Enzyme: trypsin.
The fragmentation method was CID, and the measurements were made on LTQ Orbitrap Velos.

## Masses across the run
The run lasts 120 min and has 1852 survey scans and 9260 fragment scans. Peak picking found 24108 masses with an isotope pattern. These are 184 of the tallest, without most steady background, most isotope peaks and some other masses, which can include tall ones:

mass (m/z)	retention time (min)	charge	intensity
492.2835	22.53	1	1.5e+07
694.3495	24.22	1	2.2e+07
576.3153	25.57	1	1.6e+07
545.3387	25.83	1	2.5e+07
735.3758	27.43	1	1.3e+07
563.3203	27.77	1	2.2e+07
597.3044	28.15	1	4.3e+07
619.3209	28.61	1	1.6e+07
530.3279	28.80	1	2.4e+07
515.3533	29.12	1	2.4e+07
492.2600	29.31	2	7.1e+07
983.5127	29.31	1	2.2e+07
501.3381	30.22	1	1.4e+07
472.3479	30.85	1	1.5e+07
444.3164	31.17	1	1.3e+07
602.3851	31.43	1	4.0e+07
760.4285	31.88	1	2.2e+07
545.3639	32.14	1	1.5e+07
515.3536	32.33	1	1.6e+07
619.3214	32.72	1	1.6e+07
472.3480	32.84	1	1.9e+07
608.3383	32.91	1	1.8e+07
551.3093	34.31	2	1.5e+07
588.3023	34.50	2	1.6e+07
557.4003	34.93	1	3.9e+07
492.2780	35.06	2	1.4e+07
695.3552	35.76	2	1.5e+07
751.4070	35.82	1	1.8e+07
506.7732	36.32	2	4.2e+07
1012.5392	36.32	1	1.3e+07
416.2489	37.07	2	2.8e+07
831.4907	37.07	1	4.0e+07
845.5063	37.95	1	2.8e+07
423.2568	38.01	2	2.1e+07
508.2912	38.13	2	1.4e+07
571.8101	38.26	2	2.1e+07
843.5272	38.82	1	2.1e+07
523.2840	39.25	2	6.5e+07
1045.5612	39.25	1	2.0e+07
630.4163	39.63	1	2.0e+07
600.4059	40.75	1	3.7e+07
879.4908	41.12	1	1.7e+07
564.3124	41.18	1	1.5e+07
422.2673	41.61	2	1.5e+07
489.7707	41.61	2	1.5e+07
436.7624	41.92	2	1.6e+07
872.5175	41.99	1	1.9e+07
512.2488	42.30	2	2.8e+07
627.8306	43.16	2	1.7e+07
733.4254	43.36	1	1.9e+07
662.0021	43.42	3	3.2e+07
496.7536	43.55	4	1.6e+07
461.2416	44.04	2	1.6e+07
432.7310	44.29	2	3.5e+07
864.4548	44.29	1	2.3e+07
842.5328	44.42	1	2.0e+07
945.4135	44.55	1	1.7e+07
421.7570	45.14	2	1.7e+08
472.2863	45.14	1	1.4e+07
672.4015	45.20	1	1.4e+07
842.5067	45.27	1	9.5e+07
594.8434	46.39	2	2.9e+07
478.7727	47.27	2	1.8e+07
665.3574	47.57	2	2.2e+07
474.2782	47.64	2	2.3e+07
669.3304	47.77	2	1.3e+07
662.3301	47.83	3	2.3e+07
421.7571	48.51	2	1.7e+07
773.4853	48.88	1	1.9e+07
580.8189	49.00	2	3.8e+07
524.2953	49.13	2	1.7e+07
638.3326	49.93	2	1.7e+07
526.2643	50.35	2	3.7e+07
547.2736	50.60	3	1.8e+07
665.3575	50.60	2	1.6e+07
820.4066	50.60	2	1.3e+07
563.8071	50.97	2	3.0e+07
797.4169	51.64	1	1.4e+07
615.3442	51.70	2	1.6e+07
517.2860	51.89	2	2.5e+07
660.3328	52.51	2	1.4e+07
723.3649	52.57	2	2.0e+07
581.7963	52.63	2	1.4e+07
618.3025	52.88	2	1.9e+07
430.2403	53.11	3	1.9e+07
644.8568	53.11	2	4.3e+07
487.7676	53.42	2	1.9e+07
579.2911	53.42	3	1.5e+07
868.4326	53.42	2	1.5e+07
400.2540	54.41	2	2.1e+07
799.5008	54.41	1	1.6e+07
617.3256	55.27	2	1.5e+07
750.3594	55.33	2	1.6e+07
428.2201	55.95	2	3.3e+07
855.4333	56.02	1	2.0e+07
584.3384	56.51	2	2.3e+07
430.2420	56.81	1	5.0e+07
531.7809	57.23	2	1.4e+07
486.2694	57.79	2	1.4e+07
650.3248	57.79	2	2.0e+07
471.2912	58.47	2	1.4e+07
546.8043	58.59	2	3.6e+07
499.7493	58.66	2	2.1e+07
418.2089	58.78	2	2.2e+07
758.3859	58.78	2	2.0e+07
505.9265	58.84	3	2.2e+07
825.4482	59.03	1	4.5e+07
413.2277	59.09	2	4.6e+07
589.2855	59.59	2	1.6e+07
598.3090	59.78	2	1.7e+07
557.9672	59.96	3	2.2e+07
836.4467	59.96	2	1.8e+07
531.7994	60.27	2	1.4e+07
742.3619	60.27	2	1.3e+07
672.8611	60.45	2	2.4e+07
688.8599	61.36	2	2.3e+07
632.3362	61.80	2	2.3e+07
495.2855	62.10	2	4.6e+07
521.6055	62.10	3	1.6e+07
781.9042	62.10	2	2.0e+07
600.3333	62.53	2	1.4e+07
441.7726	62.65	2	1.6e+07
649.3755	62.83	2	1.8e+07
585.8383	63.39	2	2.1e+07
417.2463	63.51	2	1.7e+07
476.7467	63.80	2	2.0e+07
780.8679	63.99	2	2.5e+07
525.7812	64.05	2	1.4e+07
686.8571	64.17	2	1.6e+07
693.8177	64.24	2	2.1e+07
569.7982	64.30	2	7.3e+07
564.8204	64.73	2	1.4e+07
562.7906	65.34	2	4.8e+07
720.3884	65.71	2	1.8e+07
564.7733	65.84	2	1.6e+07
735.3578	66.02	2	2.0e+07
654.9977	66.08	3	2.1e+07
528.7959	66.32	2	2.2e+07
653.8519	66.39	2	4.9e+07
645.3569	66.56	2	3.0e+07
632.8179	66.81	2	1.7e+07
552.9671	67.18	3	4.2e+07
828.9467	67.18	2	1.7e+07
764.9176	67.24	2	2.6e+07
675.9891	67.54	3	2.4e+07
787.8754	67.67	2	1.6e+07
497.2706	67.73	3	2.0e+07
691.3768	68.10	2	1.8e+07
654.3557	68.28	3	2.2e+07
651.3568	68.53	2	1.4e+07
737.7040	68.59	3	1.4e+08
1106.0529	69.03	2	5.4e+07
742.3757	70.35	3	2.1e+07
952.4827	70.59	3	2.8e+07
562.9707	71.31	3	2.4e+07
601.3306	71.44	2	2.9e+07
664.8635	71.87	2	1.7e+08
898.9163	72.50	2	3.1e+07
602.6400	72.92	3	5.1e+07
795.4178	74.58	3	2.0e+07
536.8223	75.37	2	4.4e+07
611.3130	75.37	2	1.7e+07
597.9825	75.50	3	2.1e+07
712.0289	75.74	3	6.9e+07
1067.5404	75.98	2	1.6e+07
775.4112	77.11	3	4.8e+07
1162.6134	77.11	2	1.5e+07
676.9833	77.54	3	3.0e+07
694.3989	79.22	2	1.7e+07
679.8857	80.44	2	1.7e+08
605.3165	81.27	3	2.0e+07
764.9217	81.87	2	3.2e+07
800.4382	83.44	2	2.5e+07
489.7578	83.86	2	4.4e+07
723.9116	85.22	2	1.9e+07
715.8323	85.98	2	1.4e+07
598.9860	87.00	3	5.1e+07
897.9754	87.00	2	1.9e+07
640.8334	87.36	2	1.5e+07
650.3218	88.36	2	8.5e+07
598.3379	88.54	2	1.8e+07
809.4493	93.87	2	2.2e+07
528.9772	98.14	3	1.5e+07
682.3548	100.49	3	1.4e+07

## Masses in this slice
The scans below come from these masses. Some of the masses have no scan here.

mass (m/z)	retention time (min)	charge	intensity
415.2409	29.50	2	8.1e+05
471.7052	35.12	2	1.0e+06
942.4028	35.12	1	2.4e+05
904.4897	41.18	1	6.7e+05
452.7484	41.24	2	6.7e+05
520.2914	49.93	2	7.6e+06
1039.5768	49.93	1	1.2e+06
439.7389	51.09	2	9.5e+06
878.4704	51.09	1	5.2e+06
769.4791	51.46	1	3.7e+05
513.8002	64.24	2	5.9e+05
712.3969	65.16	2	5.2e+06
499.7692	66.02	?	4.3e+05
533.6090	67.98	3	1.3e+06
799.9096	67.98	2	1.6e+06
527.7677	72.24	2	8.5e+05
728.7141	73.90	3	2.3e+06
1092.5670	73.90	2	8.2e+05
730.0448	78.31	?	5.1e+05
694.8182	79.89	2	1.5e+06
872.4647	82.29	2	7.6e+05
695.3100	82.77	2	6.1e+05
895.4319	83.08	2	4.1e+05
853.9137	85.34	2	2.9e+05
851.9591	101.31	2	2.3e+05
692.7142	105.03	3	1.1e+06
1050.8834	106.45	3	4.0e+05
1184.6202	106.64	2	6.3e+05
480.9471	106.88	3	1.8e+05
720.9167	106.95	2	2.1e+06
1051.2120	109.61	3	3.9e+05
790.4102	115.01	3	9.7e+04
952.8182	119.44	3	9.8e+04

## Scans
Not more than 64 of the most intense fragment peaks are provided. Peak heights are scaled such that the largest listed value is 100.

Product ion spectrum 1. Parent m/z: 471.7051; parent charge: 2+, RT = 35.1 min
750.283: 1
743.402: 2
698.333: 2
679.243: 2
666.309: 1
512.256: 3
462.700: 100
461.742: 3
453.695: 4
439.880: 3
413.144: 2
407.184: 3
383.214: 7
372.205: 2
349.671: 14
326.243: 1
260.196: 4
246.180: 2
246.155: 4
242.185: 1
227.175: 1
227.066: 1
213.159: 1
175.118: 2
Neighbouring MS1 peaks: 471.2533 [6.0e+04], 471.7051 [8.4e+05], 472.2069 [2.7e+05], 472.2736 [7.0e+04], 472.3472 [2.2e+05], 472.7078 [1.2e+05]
Likeliest peptide: EDWEHAR (confident, 99%)
Interpreted peaks: 175.118 is y1, 227.066 is b2-H2O, 246.155 is y2, 349.671 is y5(2+), 383.214 is y3, 407.184 is y6(2+), 413.144 is b3-H2O, 462.700 is parent-H2O(2+), 512.256 is y4, 679.243 is b5-H2O, 698.333 is y5, 750.283 is b6-H2O

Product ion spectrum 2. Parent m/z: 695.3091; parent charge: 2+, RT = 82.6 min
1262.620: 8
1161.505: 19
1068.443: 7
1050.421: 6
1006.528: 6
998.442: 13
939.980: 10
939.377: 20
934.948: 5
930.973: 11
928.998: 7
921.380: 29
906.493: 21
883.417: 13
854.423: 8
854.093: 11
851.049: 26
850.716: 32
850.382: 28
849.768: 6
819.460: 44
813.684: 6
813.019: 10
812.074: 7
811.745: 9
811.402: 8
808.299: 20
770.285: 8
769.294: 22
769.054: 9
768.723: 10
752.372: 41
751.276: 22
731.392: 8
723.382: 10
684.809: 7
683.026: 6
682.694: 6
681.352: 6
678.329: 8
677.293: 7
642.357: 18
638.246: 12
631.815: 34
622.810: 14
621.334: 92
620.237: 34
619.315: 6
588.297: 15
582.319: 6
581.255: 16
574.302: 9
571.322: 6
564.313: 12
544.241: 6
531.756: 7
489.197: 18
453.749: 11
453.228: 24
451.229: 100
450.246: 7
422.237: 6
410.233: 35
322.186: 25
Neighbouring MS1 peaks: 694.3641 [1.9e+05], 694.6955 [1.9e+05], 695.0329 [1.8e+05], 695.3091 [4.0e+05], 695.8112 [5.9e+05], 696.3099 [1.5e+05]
Likeliest peptide: EVYDMMGIQ(+0.98)FR (confident, 98%)
Interpreted peaks: 322.186 is y2, 451.229 is y3, 489.197 is b4-H2O, 564.313 is y4, 581.255 is y9(2+), 620.237 is b5-H2O, 621.334 is y5, 638.246 is b5, 751.276 is b6-H2O, 752.372 is y6, 769.294 is b6, 808.299 is b7-H2O, 883.417 is y7, 921.380 is b8-H2O, 998.442 is y8, 1050.421 is b9-H2O, 1068.443 is b9, 1161.505 is y9

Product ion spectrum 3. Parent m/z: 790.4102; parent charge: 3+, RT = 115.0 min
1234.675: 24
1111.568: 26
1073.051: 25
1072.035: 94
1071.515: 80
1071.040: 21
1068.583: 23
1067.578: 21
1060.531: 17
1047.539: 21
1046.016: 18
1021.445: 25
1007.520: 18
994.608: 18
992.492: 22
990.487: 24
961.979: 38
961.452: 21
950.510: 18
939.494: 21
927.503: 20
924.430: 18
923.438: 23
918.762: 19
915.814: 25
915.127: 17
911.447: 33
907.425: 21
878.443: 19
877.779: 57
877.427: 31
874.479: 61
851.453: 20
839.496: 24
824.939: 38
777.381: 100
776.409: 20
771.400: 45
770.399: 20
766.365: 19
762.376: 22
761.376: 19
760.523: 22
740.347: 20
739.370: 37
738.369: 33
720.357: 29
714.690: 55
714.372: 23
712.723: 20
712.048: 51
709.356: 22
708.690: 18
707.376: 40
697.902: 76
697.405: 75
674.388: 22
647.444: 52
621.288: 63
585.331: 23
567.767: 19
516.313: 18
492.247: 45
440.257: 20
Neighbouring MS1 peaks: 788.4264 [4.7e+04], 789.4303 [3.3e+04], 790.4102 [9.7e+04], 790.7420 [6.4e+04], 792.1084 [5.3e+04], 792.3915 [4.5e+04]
Likeliest peptide: LIPPLIITDEQ(+0.98)IDEGVECLEK as its M+1 isotope (probable, 90%)
Interpreted peaks: 492.247 is y4, 567.767 is y10(2+), 621.288 is y5, 647.444 is b6, 720.357 is y6, 760.523 is b7, 777.381 is y7, 1021.445 is y9, 1071.515 is y19(2+), 1234.675 is b11

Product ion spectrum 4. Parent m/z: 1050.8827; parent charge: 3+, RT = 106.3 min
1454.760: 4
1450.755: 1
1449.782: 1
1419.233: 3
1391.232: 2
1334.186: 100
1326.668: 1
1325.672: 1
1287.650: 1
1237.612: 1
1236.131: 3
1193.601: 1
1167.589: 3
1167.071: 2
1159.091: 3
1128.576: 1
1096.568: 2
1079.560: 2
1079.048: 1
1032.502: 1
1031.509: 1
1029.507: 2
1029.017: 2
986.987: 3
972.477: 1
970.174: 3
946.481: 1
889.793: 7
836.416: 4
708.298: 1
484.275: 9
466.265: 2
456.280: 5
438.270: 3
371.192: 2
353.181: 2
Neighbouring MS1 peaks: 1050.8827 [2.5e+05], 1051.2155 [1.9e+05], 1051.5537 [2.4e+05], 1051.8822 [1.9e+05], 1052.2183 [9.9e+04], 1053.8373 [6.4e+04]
Likeliest peptide: EIAGIPVSQVAIGSCTN(+0.98)SSYKDLLGIAAIMK (possible, 55%)
Interpreted peaks: 353.181 is b4-H2O, 371.192 is b4, 456.280 is a5, 466.265 is b5-H2O, 484.275 is b5, 970.174 is y29(3+), 986.987 is y19(2+), 1079.048 is y21(2+), 1128.576 is y22(2+), 1236.131 is y24(2+), 1325.672 is y26-NH3(2+), 1334.186 is y26(2+), 1419.233 is y28(2+), 1454.760 is y29(2+)

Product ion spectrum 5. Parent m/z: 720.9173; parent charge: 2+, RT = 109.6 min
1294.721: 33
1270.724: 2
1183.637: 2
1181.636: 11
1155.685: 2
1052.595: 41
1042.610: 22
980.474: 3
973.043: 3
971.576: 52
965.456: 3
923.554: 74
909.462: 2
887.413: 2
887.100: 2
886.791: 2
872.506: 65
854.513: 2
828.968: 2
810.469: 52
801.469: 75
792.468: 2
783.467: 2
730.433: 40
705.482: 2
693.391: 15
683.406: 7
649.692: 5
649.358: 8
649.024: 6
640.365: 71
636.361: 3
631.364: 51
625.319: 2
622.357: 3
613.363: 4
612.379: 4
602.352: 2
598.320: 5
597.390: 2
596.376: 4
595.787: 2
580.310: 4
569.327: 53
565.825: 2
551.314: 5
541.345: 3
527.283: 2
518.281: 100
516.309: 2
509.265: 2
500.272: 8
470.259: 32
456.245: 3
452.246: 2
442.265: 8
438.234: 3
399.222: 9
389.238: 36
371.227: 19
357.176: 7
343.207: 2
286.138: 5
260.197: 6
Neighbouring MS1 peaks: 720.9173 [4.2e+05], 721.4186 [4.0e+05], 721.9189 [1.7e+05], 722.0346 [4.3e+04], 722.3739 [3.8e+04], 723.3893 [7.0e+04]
Likeliest peptide: GIDLAVAAVIEELK (confident, 99%)
Interpreted peaks: 260.197 is y2, 286.138 is b3, 371.227 is y3-H2O, 389.238 is y3, 399.222 is b4, 442.265 is a5, 452.246 is b5-H2O, 470.259 is b5, 500.272 is y4-H2O, 518.281 is y4, 551.314 is b6-H2O, 569.327 is b6, 622.357 is b7-H2O, 631.364 is y5, 640.365 is b7, 683.406 is y13-H2O(2+), 693.391 is b8-H2O, 730.433 is y6, 801.469 is y7, 810.469 is b9, 872.506 is y8, 923.554 is b10, 971.576 is y9, 1042.610 is y10, 1052.595 is b11, 1155.685 is y11, 1181.636 is b12, 1270.724 is y12, 1294.721 is b13

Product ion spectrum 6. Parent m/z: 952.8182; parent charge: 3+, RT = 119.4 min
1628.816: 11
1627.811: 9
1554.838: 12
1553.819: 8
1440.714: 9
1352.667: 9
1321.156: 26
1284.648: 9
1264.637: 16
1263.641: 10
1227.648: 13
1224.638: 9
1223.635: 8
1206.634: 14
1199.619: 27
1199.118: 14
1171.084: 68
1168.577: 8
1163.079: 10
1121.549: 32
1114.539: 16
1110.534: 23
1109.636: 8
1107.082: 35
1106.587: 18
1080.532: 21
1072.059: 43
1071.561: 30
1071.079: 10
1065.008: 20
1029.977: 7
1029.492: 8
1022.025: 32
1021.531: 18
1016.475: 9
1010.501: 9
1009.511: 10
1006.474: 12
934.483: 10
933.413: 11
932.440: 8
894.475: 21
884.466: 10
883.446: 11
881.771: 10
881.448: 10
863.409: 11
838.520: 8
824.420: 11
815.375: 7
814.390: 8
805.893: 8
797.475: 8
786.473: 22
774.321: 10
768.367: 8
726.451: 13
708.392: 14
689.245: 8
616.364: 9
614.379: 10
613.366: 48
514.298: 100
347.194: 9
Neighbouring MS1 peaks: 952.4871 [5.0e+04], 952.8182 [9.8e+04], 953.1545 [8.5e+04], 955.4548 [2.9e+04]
Likeliest peptide: EAVAGGADIVLLDNMSAPMMAALVPELR as its M+2 isotope (probable, 90%)
Interpreted peaks: 514.298 is y4, 613.366 is y5, 726.451 is y6, 797.475 is y7, 883.446 is b10, 1109.636 is b12, 1206.634 is b13-H2O, 1224.638 is b13, 1227.648 is y11, 1627.811 is b17, 1628.816 is b17 M+1

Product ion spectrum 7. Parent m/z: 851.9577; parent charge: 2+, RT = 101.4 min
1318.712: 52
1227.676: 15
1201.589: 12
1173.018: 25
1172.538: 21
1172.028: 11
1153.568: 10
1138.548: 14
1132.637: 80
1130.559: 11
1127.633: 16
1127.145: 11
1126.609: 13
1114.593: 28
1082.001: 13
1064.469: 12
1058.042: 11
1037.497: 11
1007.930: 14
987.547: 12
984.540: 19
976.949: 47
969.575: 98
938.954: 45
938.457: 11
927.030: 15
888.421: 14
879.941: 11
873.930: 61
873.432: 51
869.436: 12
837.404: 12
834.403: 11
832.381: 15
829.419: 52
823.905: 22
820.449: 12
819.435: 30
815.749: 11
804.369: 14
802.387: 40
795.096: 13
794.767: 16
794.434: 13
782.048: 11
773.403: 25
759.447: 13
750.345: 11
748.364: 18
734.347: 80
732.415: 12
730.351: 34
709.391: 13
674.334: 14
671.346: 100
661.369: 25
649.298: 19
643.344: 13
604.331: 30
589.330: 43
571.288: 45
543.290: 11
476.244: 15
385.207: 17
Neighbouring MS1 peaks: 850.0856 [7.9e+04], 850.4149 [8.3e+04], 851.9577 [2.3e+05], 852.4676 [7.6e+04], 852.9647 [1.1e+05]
Likeliest peptide: AN(+0.98)VVWYLPGILAETR (probable, 95%)
Interpreted peaks: 385.207 is b4, 476.244 is y4, 543.290 is a5, 571.288 is b5, 589.330 is y5, 709.391 is y12(2+), 734.347 is b6, 829.419 is b7-H2O, 969.575 is y9, 1114.593 is b10, 1132.637 is y10, 1227.676 is b11, 1318.712 is y11

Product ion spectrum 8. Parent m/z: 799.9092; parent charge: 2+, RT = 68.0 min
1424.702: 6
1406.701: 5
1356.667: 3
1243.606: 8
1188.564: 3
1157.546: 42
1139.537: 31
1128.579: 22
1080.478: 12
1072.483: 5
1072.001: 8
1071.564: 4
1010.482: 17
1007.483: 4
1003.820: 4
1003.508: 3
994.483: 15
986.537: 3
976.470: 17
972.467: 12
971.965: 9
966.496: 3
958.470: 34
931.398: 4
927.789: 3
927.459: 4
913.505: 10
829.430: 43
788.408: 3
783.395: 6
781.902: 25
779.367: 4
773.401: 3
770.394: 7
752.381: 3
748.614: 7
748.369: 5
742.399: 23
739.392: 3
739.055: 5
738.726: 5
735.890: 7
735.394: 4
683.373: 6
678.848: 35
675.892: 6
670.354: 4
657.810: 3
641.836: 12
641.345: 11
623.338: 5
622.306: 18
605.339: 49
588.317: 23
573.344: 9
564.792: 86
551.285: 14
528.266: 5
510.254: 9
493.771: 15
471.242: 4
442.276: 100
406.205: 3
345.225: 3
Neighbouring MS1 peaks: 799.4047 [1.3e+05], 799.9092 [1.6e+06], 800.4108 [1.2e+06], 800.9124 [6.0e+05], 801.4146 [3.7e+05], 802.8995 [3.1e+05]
Likeliest peptide: EILDGLESHYPGIR (confident, 99%)
Interpreted peaks: 345.225 is y3, 442.276 is y4, 471.242 is b4, 510.254 is b5-H2O, 528.266 is b5, 564.792 is y10(2+), 588.317 is y5-NH3, 605.339 is y5, 622.306 is y11(2+), 623.338 is b6-H2O, 641.345 is b6, 678.848 is y12(2+), 735.394 is y13(2+), 742.399 is y6, 752.381 is b7-H2O, 770.394 is b7, 829.430 is y7, 958.470 is y8, 976.470 is b9-H2O, 994.483 is b9, 1071.564 is y9, 1128.579 is y10, 1139.537 is b10-H2O, 1157.546 is b10, 1243.606 is y11, 1406.701 is b13-H2O, 1424.702 is b13

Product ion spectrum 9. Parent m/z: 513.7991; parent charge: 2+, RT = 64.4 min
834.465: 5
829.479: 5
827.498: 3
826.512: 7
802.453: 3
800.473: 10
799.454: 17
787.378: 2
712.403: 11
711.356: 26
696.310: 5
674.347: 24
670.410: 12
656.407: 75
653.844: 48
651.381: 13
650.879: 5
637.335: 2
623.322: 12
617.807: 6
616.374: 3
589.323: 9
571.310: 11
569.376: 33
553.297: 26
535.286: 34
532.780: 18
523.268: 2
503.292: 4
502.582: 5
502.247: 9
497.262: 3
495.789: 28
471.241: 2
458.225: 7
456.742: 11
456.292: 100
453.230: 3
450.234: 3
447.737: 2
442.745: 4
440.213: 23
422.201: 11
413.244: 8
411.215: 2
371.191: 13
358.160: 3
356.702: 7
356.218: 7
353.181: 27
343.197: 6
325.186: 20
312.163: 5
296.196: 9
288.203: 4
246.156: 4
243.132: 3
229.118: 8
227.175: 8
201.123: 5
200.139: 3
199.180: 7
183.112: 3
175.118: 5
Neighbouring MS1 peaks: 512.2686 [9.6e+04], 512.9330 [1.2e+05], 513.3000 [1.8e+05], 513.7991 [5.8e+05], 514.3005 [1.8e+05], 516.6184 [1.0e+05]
Likeliest peptide: EAGLSLPLAR (confident, 99%)
Interpreted peaks: 175.118 is y1, 183.112 is internal LS-H2O, 201.123 is internal LS, 246.156 is y2, 343.197 is a4, 353.181 is b4-H2O, 371.191 is b4, 440.213 is b5-H2O, 456.292 is y4, 458.225 is b5, 553.297 is b6-H2O, 569.376 is y5, 571.310 is b6, 656.407 is y6, 826.512 is y8, 834.465 is b9-H2O

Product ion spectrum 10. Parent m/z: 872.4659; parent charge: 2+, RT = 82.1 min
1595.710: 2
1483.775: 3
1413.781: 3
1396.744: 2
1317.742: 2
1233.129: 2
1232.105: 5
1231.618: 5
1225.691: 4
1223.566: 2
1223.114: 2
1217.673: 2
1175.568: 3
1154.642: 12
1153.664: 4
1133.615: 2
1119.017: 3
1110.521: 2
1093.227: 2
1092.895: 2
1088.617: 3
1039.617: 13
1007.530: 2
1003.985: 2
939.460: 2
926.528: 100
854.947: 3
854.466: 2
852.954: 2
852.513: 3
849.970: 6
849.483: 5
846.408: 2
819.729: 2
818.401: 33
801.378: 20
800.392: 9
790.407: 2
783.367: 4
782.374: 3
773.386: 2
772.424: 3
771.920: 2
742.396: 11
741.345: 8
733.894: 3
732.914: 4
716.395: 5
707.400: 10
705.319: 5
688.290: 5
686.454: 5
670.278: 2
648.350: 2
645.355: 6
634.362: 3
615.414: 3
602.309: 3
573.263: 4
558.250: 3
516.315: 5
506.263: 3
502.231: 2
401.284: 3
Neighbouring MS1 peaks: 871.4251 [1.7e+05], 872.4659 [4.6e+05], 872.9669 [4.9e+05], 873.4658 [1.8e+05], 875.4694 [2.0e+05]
Likeliest peptide: IFSGNAN(+0.98)IPLAEEIVR (probable, 85%) / IFSGN(+0.98)ANIPLAEEIVR (unlikely, 10%)
Interpreted peaks, taking the likeliest candidate: 502.231 is b5-NH3, 516.315 is y4, 573.263 is b6-NH3, 645.355 is y5, 688.290 is b7-NH3, 705.319 is b7, 716.395 is y6, 742.396 is y14(2+), 790.407 is a8, 800.392 is b8-H2O, 801.378 is b8-NH3, 818.401 is b8, 926.528 is y8, 1039.617 is y9, 1154.642 is y10, 1225.691 is y11, 1396.744 is y13, 1483.775 is y14

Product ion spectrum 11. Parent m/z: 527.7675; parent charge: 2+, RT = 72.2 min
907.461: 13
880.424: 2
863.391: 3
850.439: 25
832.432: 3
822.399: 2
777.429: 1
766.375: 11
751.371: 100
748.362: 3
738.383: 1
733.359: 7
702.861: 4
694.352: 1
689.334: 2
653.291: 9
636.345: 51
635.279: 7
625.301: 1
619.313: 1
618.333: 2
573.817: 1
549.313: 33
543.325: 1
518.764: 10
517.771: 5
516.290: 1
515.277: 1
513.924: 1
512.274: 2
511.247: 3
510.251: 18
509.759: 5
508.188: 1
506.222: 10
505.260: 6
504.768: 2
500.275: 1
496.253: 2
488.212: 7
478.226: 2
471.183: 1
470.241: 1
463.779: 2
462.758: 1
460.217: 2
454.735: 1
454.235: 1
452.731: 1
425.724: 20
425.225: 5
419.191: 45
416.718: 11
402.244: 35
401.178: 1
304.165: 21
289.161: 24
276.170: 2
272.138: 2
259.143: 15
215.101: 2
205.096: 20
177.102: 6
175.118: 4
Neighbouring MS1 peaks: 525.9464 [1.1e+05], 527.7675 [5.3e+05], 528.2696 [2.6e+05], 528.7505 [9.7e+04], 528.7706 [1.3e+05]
Likeliest peptide: FGVN(+0.98)SFLNR (confident, 99%)
Interpreted peaks: 175.118 is y1, 177.102 is a2, 205.096 is b2, 215.101 is internal VN(+0.98), 272.138 is y2-NH3, 276.170 is a3, 289.161 is y2, 304.165 is b3, 401.178 is b4-H2O, 402.244 is y3, 416.718 is y7-H2O(2+), 419.191 is b4, 425.724 is y7(2+), 454.235 is y8(2+), 454.735 is y8(2+) M+1, 478.226 is a5, 488.212 is b5-H2O, 506.222 is b5, 518.764 is parent-H2O(2+), 549.313 is y4, 618.333 is y5-H2O, 619.313 is y5-NH3, 635.279 is b6-H2O, 636.345 is y5, 653.291 is b6, 733.359 is y6-H2O, 738.383 is a7, 748.362 is b7-H2O, 751.371 is y6, 766.375 is b7, 832.432 is y7-H2O, 850.439 is y7, 863.391 is b8-NH3, 880.424 is b8, 907.461 is y8

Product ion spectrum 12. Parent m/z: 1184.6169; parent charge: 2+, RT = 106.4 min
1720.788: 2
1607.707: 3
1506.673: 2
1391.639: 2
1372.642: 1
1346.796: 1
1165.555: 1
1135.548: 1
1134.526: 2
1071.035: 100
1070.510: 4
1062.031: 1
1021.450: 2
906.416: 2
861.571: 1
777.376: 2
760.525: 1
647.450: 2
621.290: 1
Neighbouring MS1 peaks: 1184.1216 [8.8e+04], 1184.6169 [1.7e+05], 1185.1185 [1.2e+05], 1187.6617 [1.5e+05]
Likeliest peptide: LIPPLIITDEQIDEGVECLEK as its M+1 isotope (confident, 99%)
Interpreted peaks: 621.290 is y5, 647.450 is b6, 760.525 is b7, 777.376 is y7, 861.571 is b8, 906.416 is y8, 1021.450 is y9, 1062.031 is y19-H2O(2+), 1071.035 is y19(2+), 1134.526 is y10, 1346.796 is b12, 1391.639 is y12, 1506.673 is y13, 1607.707 is y14, 1720.788 is y15

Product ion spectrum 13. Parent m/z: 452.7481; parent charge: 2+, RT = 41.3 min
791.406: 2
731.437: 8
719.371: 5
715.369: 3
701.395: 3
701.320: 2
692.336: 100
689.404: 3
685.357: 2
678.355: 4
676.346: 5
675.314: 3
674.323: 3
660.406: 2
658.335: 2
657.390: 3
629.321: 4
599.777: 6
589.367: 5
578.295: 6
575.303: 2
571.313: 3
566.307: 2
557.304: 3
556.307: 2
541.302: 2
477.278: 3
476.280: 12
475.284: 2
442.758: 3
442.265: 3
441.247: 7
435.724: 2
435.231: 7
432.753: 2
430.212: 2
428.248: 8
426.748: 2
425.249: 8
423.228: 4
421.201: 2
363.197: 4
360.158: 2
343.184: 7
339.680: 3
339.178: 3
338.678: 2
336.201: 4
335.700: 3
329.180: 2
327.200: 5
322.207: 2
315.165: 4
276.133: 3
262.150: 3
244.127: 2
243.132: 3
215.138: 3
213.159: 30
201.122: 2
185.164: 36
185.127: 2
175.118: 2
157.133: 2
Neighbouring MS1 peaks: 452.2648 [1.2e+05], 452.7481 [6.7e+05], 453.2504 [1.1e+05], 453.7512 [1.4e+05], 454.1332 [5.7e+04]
Likeliest peptide: LVNCTLNK (confident, 98%)
Interpreted peaks: 185.164 is a2, 213.159 is b2, 215.138 is internal TL, 244.127 is y2-NH3, 327.200 is b3, 329.180 is internal TLN, 430.212 is b4, 475.284 is y4, 578.295 is y5, 674.323 is y6-H2O, 675.314 is y6-NH3, 692.336 is y6, 791.406 is y7

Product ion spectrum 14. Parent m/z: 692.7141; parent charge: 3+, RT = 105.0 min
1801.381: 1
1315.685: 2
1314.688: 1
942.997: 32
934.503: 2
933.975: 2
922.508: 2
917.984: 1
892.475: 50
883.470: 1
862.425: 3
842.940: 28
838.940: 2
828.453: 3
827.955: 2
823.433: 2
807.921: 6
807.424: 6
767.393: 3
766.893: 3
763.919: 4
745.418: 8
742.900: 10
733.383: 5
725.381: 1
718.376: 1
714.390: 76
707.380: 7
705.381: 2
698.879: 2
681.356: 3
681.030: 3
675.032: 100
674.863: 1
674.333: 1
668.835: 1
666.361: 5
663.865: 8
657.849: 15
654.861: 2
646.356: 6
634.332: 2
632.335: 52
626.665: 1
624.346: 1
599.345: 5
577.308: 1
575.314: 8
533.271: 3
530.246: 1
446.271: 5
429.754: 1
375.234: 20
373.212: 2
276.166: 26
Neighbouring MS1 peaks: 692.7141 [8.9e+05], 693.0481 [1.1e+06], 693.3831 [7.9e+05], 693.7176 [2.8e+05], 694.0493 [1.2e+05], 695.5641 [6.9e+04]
Likeliest peptide: none found

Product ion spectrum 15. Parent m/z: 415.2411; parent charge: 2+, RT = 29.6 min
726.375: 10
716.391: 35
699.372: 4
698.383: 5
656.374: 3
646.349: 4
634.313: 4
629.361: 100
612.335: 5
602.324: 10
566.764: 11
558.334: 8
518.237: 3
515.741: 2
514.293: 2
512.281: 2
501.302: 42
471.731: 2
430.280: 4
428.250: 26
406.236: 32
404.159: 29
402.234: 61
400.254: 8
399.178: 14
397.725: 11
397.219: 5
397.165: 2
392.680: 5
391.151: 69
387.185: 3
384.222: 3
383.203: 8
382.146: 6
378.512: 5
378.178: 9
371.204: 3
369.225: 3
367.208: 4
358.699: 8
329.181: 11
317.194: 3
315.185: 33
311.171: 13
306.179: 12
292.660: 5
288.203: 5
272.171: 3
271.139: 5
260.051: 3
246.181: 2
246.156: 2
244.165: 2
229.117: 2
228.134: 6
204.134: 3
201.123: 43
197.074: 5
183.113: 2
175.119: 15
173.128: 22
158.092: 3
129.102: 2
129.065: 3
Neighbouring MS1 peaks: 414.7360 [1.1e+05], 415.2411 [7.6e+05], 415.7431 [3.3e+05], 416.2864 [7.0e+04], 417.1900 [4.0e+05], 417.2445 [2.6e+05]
Likeliest peptide: ISQVPTGK (confident, 99%)
Interpreted peaks: 129.102 is y1-H2O, 173.128 is a2, 183.113 is b2-H2O, 201.123 is b2, 204.134 is y2, 228.134 is internal QV, 306.179 is y6-H2O(2+), 311.171 is b3-H2O, 315.185 is y6(2+), 329.181 is b3, 358.699 is y7(2+), 384.222 is y4-H2O, 400.254 is a4, 402.234 is y4, 406.236 is parent-H2O(2+), 428.250 is b4, 501.302 is y5, 612.335 is y6-NH3, 629.361 is y6, 698.383 is y7-H2O, 699.372 is y7-NH3, 716.391 is y7

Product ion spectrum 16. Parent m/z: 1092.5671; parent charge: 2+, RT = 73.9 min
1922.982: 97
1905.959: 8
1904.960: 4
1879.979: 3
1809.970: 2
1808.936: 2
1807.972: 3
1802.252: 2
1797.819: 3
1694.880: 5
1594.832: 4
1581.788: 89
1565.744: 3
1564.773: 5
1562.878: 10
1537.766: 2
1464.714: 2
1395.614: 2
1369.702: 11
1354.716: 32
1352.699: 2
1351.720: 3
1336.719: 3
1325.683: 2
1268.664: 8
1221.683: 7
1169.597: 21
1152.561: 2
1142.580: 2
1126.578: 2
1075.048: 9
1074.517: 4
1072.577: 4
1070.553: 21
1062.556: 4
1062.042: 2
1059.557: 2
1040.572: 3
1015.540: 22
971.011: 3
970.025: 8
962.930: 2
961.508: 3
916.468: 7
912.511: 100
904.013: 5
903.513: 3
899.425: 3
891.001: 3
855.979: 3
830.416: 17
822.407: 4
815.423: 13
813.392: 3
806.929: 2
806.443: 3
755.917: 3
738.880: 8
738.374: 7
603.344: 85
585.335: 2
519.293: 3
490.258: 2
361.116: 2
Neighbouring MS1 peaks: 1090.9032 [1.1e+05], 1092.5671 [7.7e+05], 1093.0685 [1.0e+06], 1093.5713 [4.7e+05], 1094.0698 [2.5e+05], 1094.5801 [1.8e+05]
Likeliest peptide: MNDLVTRPIEVTPDIIDSR (confident, 99%)
Interpreted peaks: 361.116 is b3, 490.258 is y4, 585.335 is y5-H2O, 603.344 is y5, 755.917 is y13(2+), 806.443 is y14(2+), 813.392 is b7-NH3, 815.423 is y7, 830.416 is b7, 855.979 is y15(2+), 903.513 is y16-H2O(2+), 904.013 is y16-H2O(2+) M+1, 912.511 is y16(2+), 916.468 is y8, 961.508 is y17-NH3(2+), 970.025 is y17(2+), 1015.540 is y9, 1126.578 is y10-H2O, 1152.561 is b10-NH3, 1169.597 is b10, 1268.664 is b11, 1336.719 is y12-H2O, 1352.699 is b12-NH3, 1354.716 is y12, 1369.702 is b12, 1564.773 is b14-NH3, 1581.788 is b14, 1594.832 is y14-NH3, 1694.880 is b15, 1807.972 is b16, 1904.960 is b17-H2O, 1905.959 is b17-NH3, 1922.982 is b17

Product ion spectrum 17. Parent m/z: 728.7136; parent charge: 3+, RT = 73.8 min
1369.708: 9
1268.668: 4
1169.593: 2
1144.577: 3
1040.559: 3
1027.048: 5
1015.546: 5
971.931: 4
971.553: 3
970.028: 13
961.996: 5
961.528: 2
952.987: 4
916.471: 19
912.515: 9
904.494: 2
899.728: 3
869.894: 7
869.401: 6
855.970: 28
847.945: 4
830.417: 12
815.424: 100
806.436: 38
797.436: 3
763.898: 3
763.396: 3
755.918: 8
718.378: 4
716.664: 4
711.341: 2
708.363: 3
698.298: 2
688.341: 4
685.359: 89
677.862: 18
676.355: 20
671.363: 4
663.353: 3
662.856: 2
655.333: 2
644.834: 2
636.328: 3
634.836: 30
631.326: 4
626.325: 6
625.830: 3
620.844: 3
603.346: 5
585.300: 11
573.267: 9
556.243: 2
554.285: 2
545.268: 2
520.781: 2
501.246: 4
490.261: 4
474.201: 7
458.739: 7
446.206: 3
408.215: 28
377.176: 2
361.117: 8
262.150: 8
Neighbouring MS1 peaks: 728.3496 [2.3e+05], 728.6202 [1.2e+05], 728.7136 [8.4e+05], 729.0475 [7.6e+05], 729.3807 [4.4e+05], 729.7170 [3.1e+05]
Same neutral mass as scan 16, at another charge and at about the same time. The peaks in common include scan 16's y7, y8, y9, y13(2+), y14(2+), y15(2+), y16(2+) and y17(2+).
Likeliest peptide: MNDLVTRPIEVTPDIIDSR (confident, 99%)
Interpreted peaks: 262.150 is y2, 361.117 is b3, 377.176 is y3, 408.215 is y7(2+), 446.206 is a4, 458.739 is y8(2+), 474.201 is b4, 490.261 is y4, 520.781 is b9(2+), 554.285 is internal PDIID, 556.243 is b5-NH3, 573.267 is b5, 585.300 is b10(2+), 603.346 is y5, 625.830 is b11-H2O(2+), 626.325 is b11-NH3(2+), 634.836 is b11(2+), 676.355 is b12-H2O(2+), 677.862 is y12(2+), 685.359 is b12(2+), 718.378 is y6, 755.918 is y13(2+), 797.436 is y14-H2O(2+), 806.436 is y14(2+), 815.424 is y7, 830.417 is b7, 847.945 is b15(2+), 855.970 is y15(2+), 904.494 is b16(2+), 912.515 is y16(2+), 916.471 is y8, 952.987 is b17-H2O(2+), 961.996 is b17(2+), 970.028 is y17(2+), 1015.546 is y9, 1027.048 is y18(2+), 1040.559 is b9, 1144.577 is y10, 1169.593 is b10, 1268.668 is b11, 1369.708 is b12

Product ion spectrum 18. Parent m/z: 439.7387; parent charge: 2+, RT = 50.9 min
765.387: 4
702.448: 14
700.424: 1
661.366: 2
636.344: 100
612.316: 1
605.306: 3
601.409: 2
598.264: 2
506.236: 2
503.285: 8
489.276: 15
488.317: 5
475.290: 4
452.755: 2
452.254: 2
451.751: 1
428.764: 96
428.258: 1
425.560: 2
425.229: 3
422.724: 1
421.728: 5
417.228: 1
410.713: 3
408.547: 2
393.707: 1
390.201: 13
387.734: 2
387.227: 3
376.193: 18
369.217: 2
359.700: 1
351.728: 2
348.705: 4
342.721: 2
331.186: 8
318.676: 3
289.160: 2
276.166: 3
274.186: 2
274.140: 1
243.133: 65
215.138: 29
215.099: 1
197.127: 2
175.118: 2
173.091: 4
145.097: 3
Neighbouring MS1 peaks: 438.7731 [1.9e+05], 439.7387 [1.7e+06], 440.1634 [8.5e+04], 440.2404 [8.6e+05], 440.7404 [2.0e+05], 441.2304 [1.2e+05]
Likeliest peptide: IEFISNR (confident, 99%)
Interpreted peaks: 175.118 is y1, 215.138 is a2, 243.133 is b2, 289.160 is y2, 318.676 is y5(2+), 376.193 is y3, 390.201 is b3, 475.290 is a4, 489.276 is y4, 503.285 is b4, 636.344 is y5, 765.387 is y6

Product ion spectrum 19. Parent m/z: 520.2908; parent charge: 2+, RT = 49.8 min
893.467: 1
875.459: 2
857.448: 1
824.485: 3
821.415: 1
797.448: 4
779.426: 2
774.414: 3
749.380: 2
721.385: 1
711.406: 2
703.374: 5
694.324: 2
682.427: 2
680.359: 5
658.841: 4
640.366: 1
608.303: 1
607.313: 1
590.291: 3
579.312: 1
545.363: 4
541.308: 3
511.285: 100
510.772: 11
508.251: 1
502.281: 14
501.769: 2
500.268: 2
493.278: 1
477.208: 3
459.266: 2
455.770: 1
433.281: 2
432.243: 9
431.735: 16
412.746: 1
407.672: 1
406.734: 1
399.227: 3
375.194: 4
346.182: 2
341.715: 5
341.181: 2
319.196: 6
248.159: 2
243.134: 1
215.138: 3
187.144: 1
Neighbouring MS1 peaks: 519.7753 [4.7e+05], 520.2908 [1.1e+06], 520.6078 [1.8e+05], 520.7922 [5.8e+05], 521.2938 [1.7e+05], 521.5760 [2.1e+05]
Likeliest peptide: ELDHLLATK (confident, 99%)
Interpreted peaks: 215.138 is a2, 243.134 is b2, 248.159 is y2, 319.196 is y3, 341.715 is y6(2+), 399.227 is y7(2+), 455.770 is y8(2+), 477.208 is b4-H2O, 511.285 is parent-H2O(2+), 545.363 is y5, 590.291 is b5-H2O, 608.303 is b5, 682.427 is y6, 703.374 is b6-H2O, 721.385 is b6, 774.414 is b7-H2O, 797.448 is y7, 875.459 is b8-H2O, 893.467 is b8

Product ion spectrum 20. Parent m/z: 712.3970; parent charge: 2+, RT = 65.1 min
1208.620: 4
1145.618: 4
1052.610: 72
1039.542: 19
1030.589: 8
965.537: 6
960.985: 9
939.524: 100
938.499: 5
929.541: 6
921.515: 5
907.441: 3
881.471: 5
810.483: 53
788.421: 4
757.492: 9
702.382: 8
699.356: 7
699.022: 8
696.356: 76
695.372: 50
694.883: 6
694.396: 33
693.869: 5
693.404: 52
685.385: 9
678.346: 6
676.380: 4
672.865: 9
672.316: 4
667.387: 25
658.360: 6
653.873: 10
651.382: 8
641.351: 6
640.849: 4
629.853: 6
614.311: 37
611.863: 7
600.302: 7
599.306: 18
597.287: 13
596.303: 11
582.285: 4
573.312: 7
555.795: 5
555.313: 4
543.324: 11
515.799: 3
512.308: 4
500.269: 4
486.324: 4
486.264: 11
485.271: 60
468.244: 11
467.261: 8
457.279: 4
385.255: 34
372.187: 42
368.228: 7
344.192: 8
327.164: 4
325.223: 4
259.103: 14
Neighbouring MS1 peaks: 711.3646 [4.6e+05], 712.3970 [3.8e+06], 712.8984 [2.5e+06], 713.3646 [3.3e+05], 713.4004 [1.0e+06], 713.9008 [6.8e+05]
Likeliest peptide: NSGLIEVPAGTPLR (confident, 99%)
Interpreted peaks: 259.103 is b3, 327.164 is internal PAGT, 344.192 is a4, 368.228 is y3-NH3, 372.187 is b4, 385.255 is y3, 457.279 is a5, 467.261 is b5-H2O, 468.244 is b5-NH3, 485.271 is b5, 543.324 is y5, 596.303 is b6-H2O, 597.287 is b6-NH3, 611.863 is y12(2+), 614.311 is b6, 693.404 is y7-H2O, 695.372 is b7-H2O, 696.356 is b7-NH3, 810.483 is y8, 881.471 is b9, 921.515 is y9-H2O, 938.499 is b10, 939.524 is y9, 1039.542 is b11, 1052.610 is y10

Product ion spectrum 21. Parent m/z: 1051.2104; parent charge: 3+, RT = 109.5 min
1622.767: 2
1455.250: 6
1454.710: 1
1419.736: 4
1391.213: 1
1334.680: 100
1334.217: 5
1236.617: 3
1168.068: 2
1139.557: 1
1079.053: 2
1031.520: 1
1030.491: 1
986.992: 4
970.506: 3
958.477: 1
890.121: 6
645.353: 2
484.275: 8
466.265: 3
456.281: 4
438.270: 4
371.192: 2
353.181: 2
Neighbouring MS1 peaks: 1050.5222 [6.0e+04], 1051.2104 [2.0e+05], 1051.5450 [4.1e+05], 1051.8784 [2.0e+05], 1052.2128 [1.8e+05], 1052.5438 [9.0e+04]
Likeliest peptide: EIAGIPVSQ(+0.98)VAIGSCTN(+0.98)SSYKDLLGIAAIMK (probable, 85%)
Interpreted peaks: 353.181 is b4-H2O, 371.192 is b4, 456.281 is a5, 466.265 is b5-H2O, 484.275 is b5, 958.477 is y18(2+), 970.506 is y29(3+), 986.992 is y19(2+), 1079.053 is y21(2+), 1236.617 is y24(2+), 1334.680 is y26(2+), 1391.213 is y27(2+), 1419.736 is y28(2+), 1455.250 is y29(2+)

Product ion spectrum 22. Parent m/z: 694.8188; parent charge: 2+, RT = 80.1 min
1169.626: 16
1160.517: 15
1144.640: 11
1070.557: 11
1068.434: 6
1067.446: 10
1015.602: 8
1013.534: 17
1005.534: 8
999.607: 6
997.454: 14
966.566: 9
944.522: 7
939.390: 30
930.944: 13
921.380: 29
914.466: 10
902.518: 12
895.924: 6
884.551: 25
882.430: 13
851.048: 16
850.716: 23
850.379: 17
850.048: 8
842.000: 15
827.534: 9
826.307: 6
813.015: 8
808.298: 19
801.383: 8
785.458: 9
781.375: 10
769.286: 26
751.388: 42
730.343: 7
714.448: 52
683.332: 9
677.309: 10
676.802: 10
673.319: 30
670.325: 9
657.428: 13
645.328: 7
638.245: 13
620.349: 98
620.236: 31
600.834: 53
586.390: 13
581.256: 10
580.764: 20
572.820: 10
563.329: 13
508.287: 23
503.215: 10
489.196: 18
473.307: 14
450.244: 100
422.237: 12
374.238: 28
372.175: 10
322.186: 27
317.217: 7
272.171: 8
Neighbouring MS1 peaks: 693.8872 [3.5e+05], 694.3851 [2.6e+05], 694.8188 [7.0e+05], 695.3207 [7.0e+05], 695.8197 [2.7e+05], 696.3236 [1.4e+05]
Relative to scan 2, this peptide measures about 0.98 Da lighter. Shared peaks include scan 2's b5, b6 and y2. Shifted by that mass: that scan's b9 to 1067.446, y3 to 450.244, y4 to 563.329, y5 to 620.349, y6 to 751.388.
Likeliest peptide: EVYDMMGIQFR (confident, 99%)
Interpreted peaks: 322.186 is y2, 450.244 is y3, 489.196 is b4-H2O, 563.329 is y4, 580.764 is y9(2+), 620.236 is b5-H2O, 620.349 is y5, 638.245 is b5, 751.388 is y6, 769.286 is b6, 808.298 is b7-H2O, 826.307 is b7, 882.430 is y7, 921.380 is b8-H2O, 939.390 is b8, 997.454 is y8, 1067.446 is b9, 1160.517 is y9

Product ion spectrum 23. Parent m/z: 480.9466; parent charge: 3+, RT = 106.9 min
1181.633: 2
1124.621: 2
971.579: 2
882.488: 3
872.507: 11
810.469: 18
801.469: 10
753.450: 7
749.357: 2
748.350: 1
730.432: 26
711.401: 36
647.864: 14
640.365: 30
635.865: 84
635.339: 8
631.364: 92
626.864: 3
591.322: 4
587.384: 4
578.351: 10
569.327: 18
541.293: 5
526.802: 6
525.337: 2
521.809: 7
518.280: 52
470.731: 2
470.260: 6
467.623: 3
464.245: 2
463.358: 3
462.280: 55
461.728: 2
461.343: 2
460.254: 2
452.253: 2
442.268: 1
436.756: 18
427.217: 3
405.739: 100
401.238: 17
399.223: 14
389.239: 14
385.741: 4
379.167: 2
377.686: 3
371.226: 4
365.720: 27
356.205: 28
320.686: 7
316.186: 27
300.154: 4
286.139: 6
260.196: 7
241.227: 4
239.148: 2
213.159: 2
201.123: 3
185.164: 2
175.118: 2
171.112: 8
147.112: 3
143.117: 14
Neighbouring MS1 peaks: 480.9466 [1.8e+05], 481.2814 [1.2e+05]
The same neutral mass as scan 5, at another charge, but 3 min earlier. Recurring here: scan 5's y2, y3, y4, y5, y6, y7, y8 and y9.
Likeliest peptide: GIDLAVAAVIEELK (confident, 99%)
Interpreted peaks: 143.117 is a2, 147.112 is y1, 171.112 is b2, 185.164 is internal VI-CO, 213.159 is internal VI, 260.196 is y2, 286.139 is b3, 300.154 is internal DLA, 316.186 is y5(2+), 365.720 is y6(2+), 371.226 is y3-H2O, 389.239 is y3, 399.223 is b4, 401.238 is y7(2+), 436.756 is y8(2+), 442.268 is a5, 452.253 is b5-H2O, 470.260 is b5, 518.280 is y4, 521.809 is y10(2+), 569.327 is b6, 578.351 is y11(2+), 626.864 is y12-H2O(2+), 631.364 is y5, 635.865 is y12(2+), 640.365 is b7, 711.401 is b8, 730.432 is y6, 801.469 is y7, 810.469 is b9, 872.507 is y8, 971.579 is y9, 1181.633 is b12

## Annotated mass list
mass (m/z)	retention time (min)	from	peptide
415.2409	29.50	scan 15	ISQVPTGK
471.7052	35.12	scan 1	EDWEHAR
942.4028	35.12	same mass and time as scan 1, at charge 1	EDWEHAR
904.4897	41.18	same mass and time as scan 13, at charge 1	LVNCTLNK
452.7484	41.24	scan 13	LVNCTLNK
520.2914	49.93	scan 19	ELDHLLATK
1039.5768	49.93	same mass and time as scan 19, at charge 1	ELDHLLATK
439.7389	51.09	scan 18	IEFISNR
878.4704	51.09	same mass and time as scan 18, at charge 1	IEFISNR
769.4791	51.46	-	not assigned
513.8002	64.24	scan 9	EAGLSLPLAR
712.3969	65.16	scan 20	NSGLIEVPAGTPLR
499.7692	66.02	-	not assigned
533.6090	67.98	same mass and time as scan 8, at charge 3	EILDGLESHYPGIR
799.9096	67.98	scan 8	EILDGLESHYPGIR
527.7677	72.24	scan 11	FGVN(+0.98)SFLNR
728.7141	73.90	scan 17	MNDLVTRPIEVTPDIIDSR
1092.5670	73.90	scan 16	MNDLVTRPIEVTPDIIDSR
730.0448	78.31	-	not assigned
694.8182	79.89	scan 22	EVYDMMGIQFR
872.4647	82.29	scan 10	IFSGNAN(+0.98)IPLAEEIVR (site uncertain)
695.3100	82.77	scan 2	EVYDMMGIQ(+0.98)FR
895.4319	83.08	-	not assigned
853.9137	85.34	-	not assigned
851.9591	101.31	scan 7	AN(+0.98)VVWYLPGILAETR
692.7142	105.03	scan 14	not assigned
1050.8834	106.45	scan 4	EIAGIPVSQVAIGSCTN(+0.98)SSYKDLLGIAAIMK (uncertain)
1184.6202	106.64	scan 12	LIPPLIITDEQIDEGVECLEK as its M+1 isotope
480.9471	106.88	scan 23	GIDLAVAAVIEELK
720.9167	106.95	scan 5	GIDLAVAAVIEELK
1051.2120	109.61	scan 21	EIAGIPVSQ(+0.98)VAIGSCTN(+0.98)SSYKDLLGIAAIMK
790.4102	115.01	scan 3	LIPPLIITDEQ(+0.98)IDEGVECLEK as its M+1 isotope
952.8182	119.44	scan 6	EAVAGGADIVLLDNMSAPMMAALVPELR as its M+2 isotope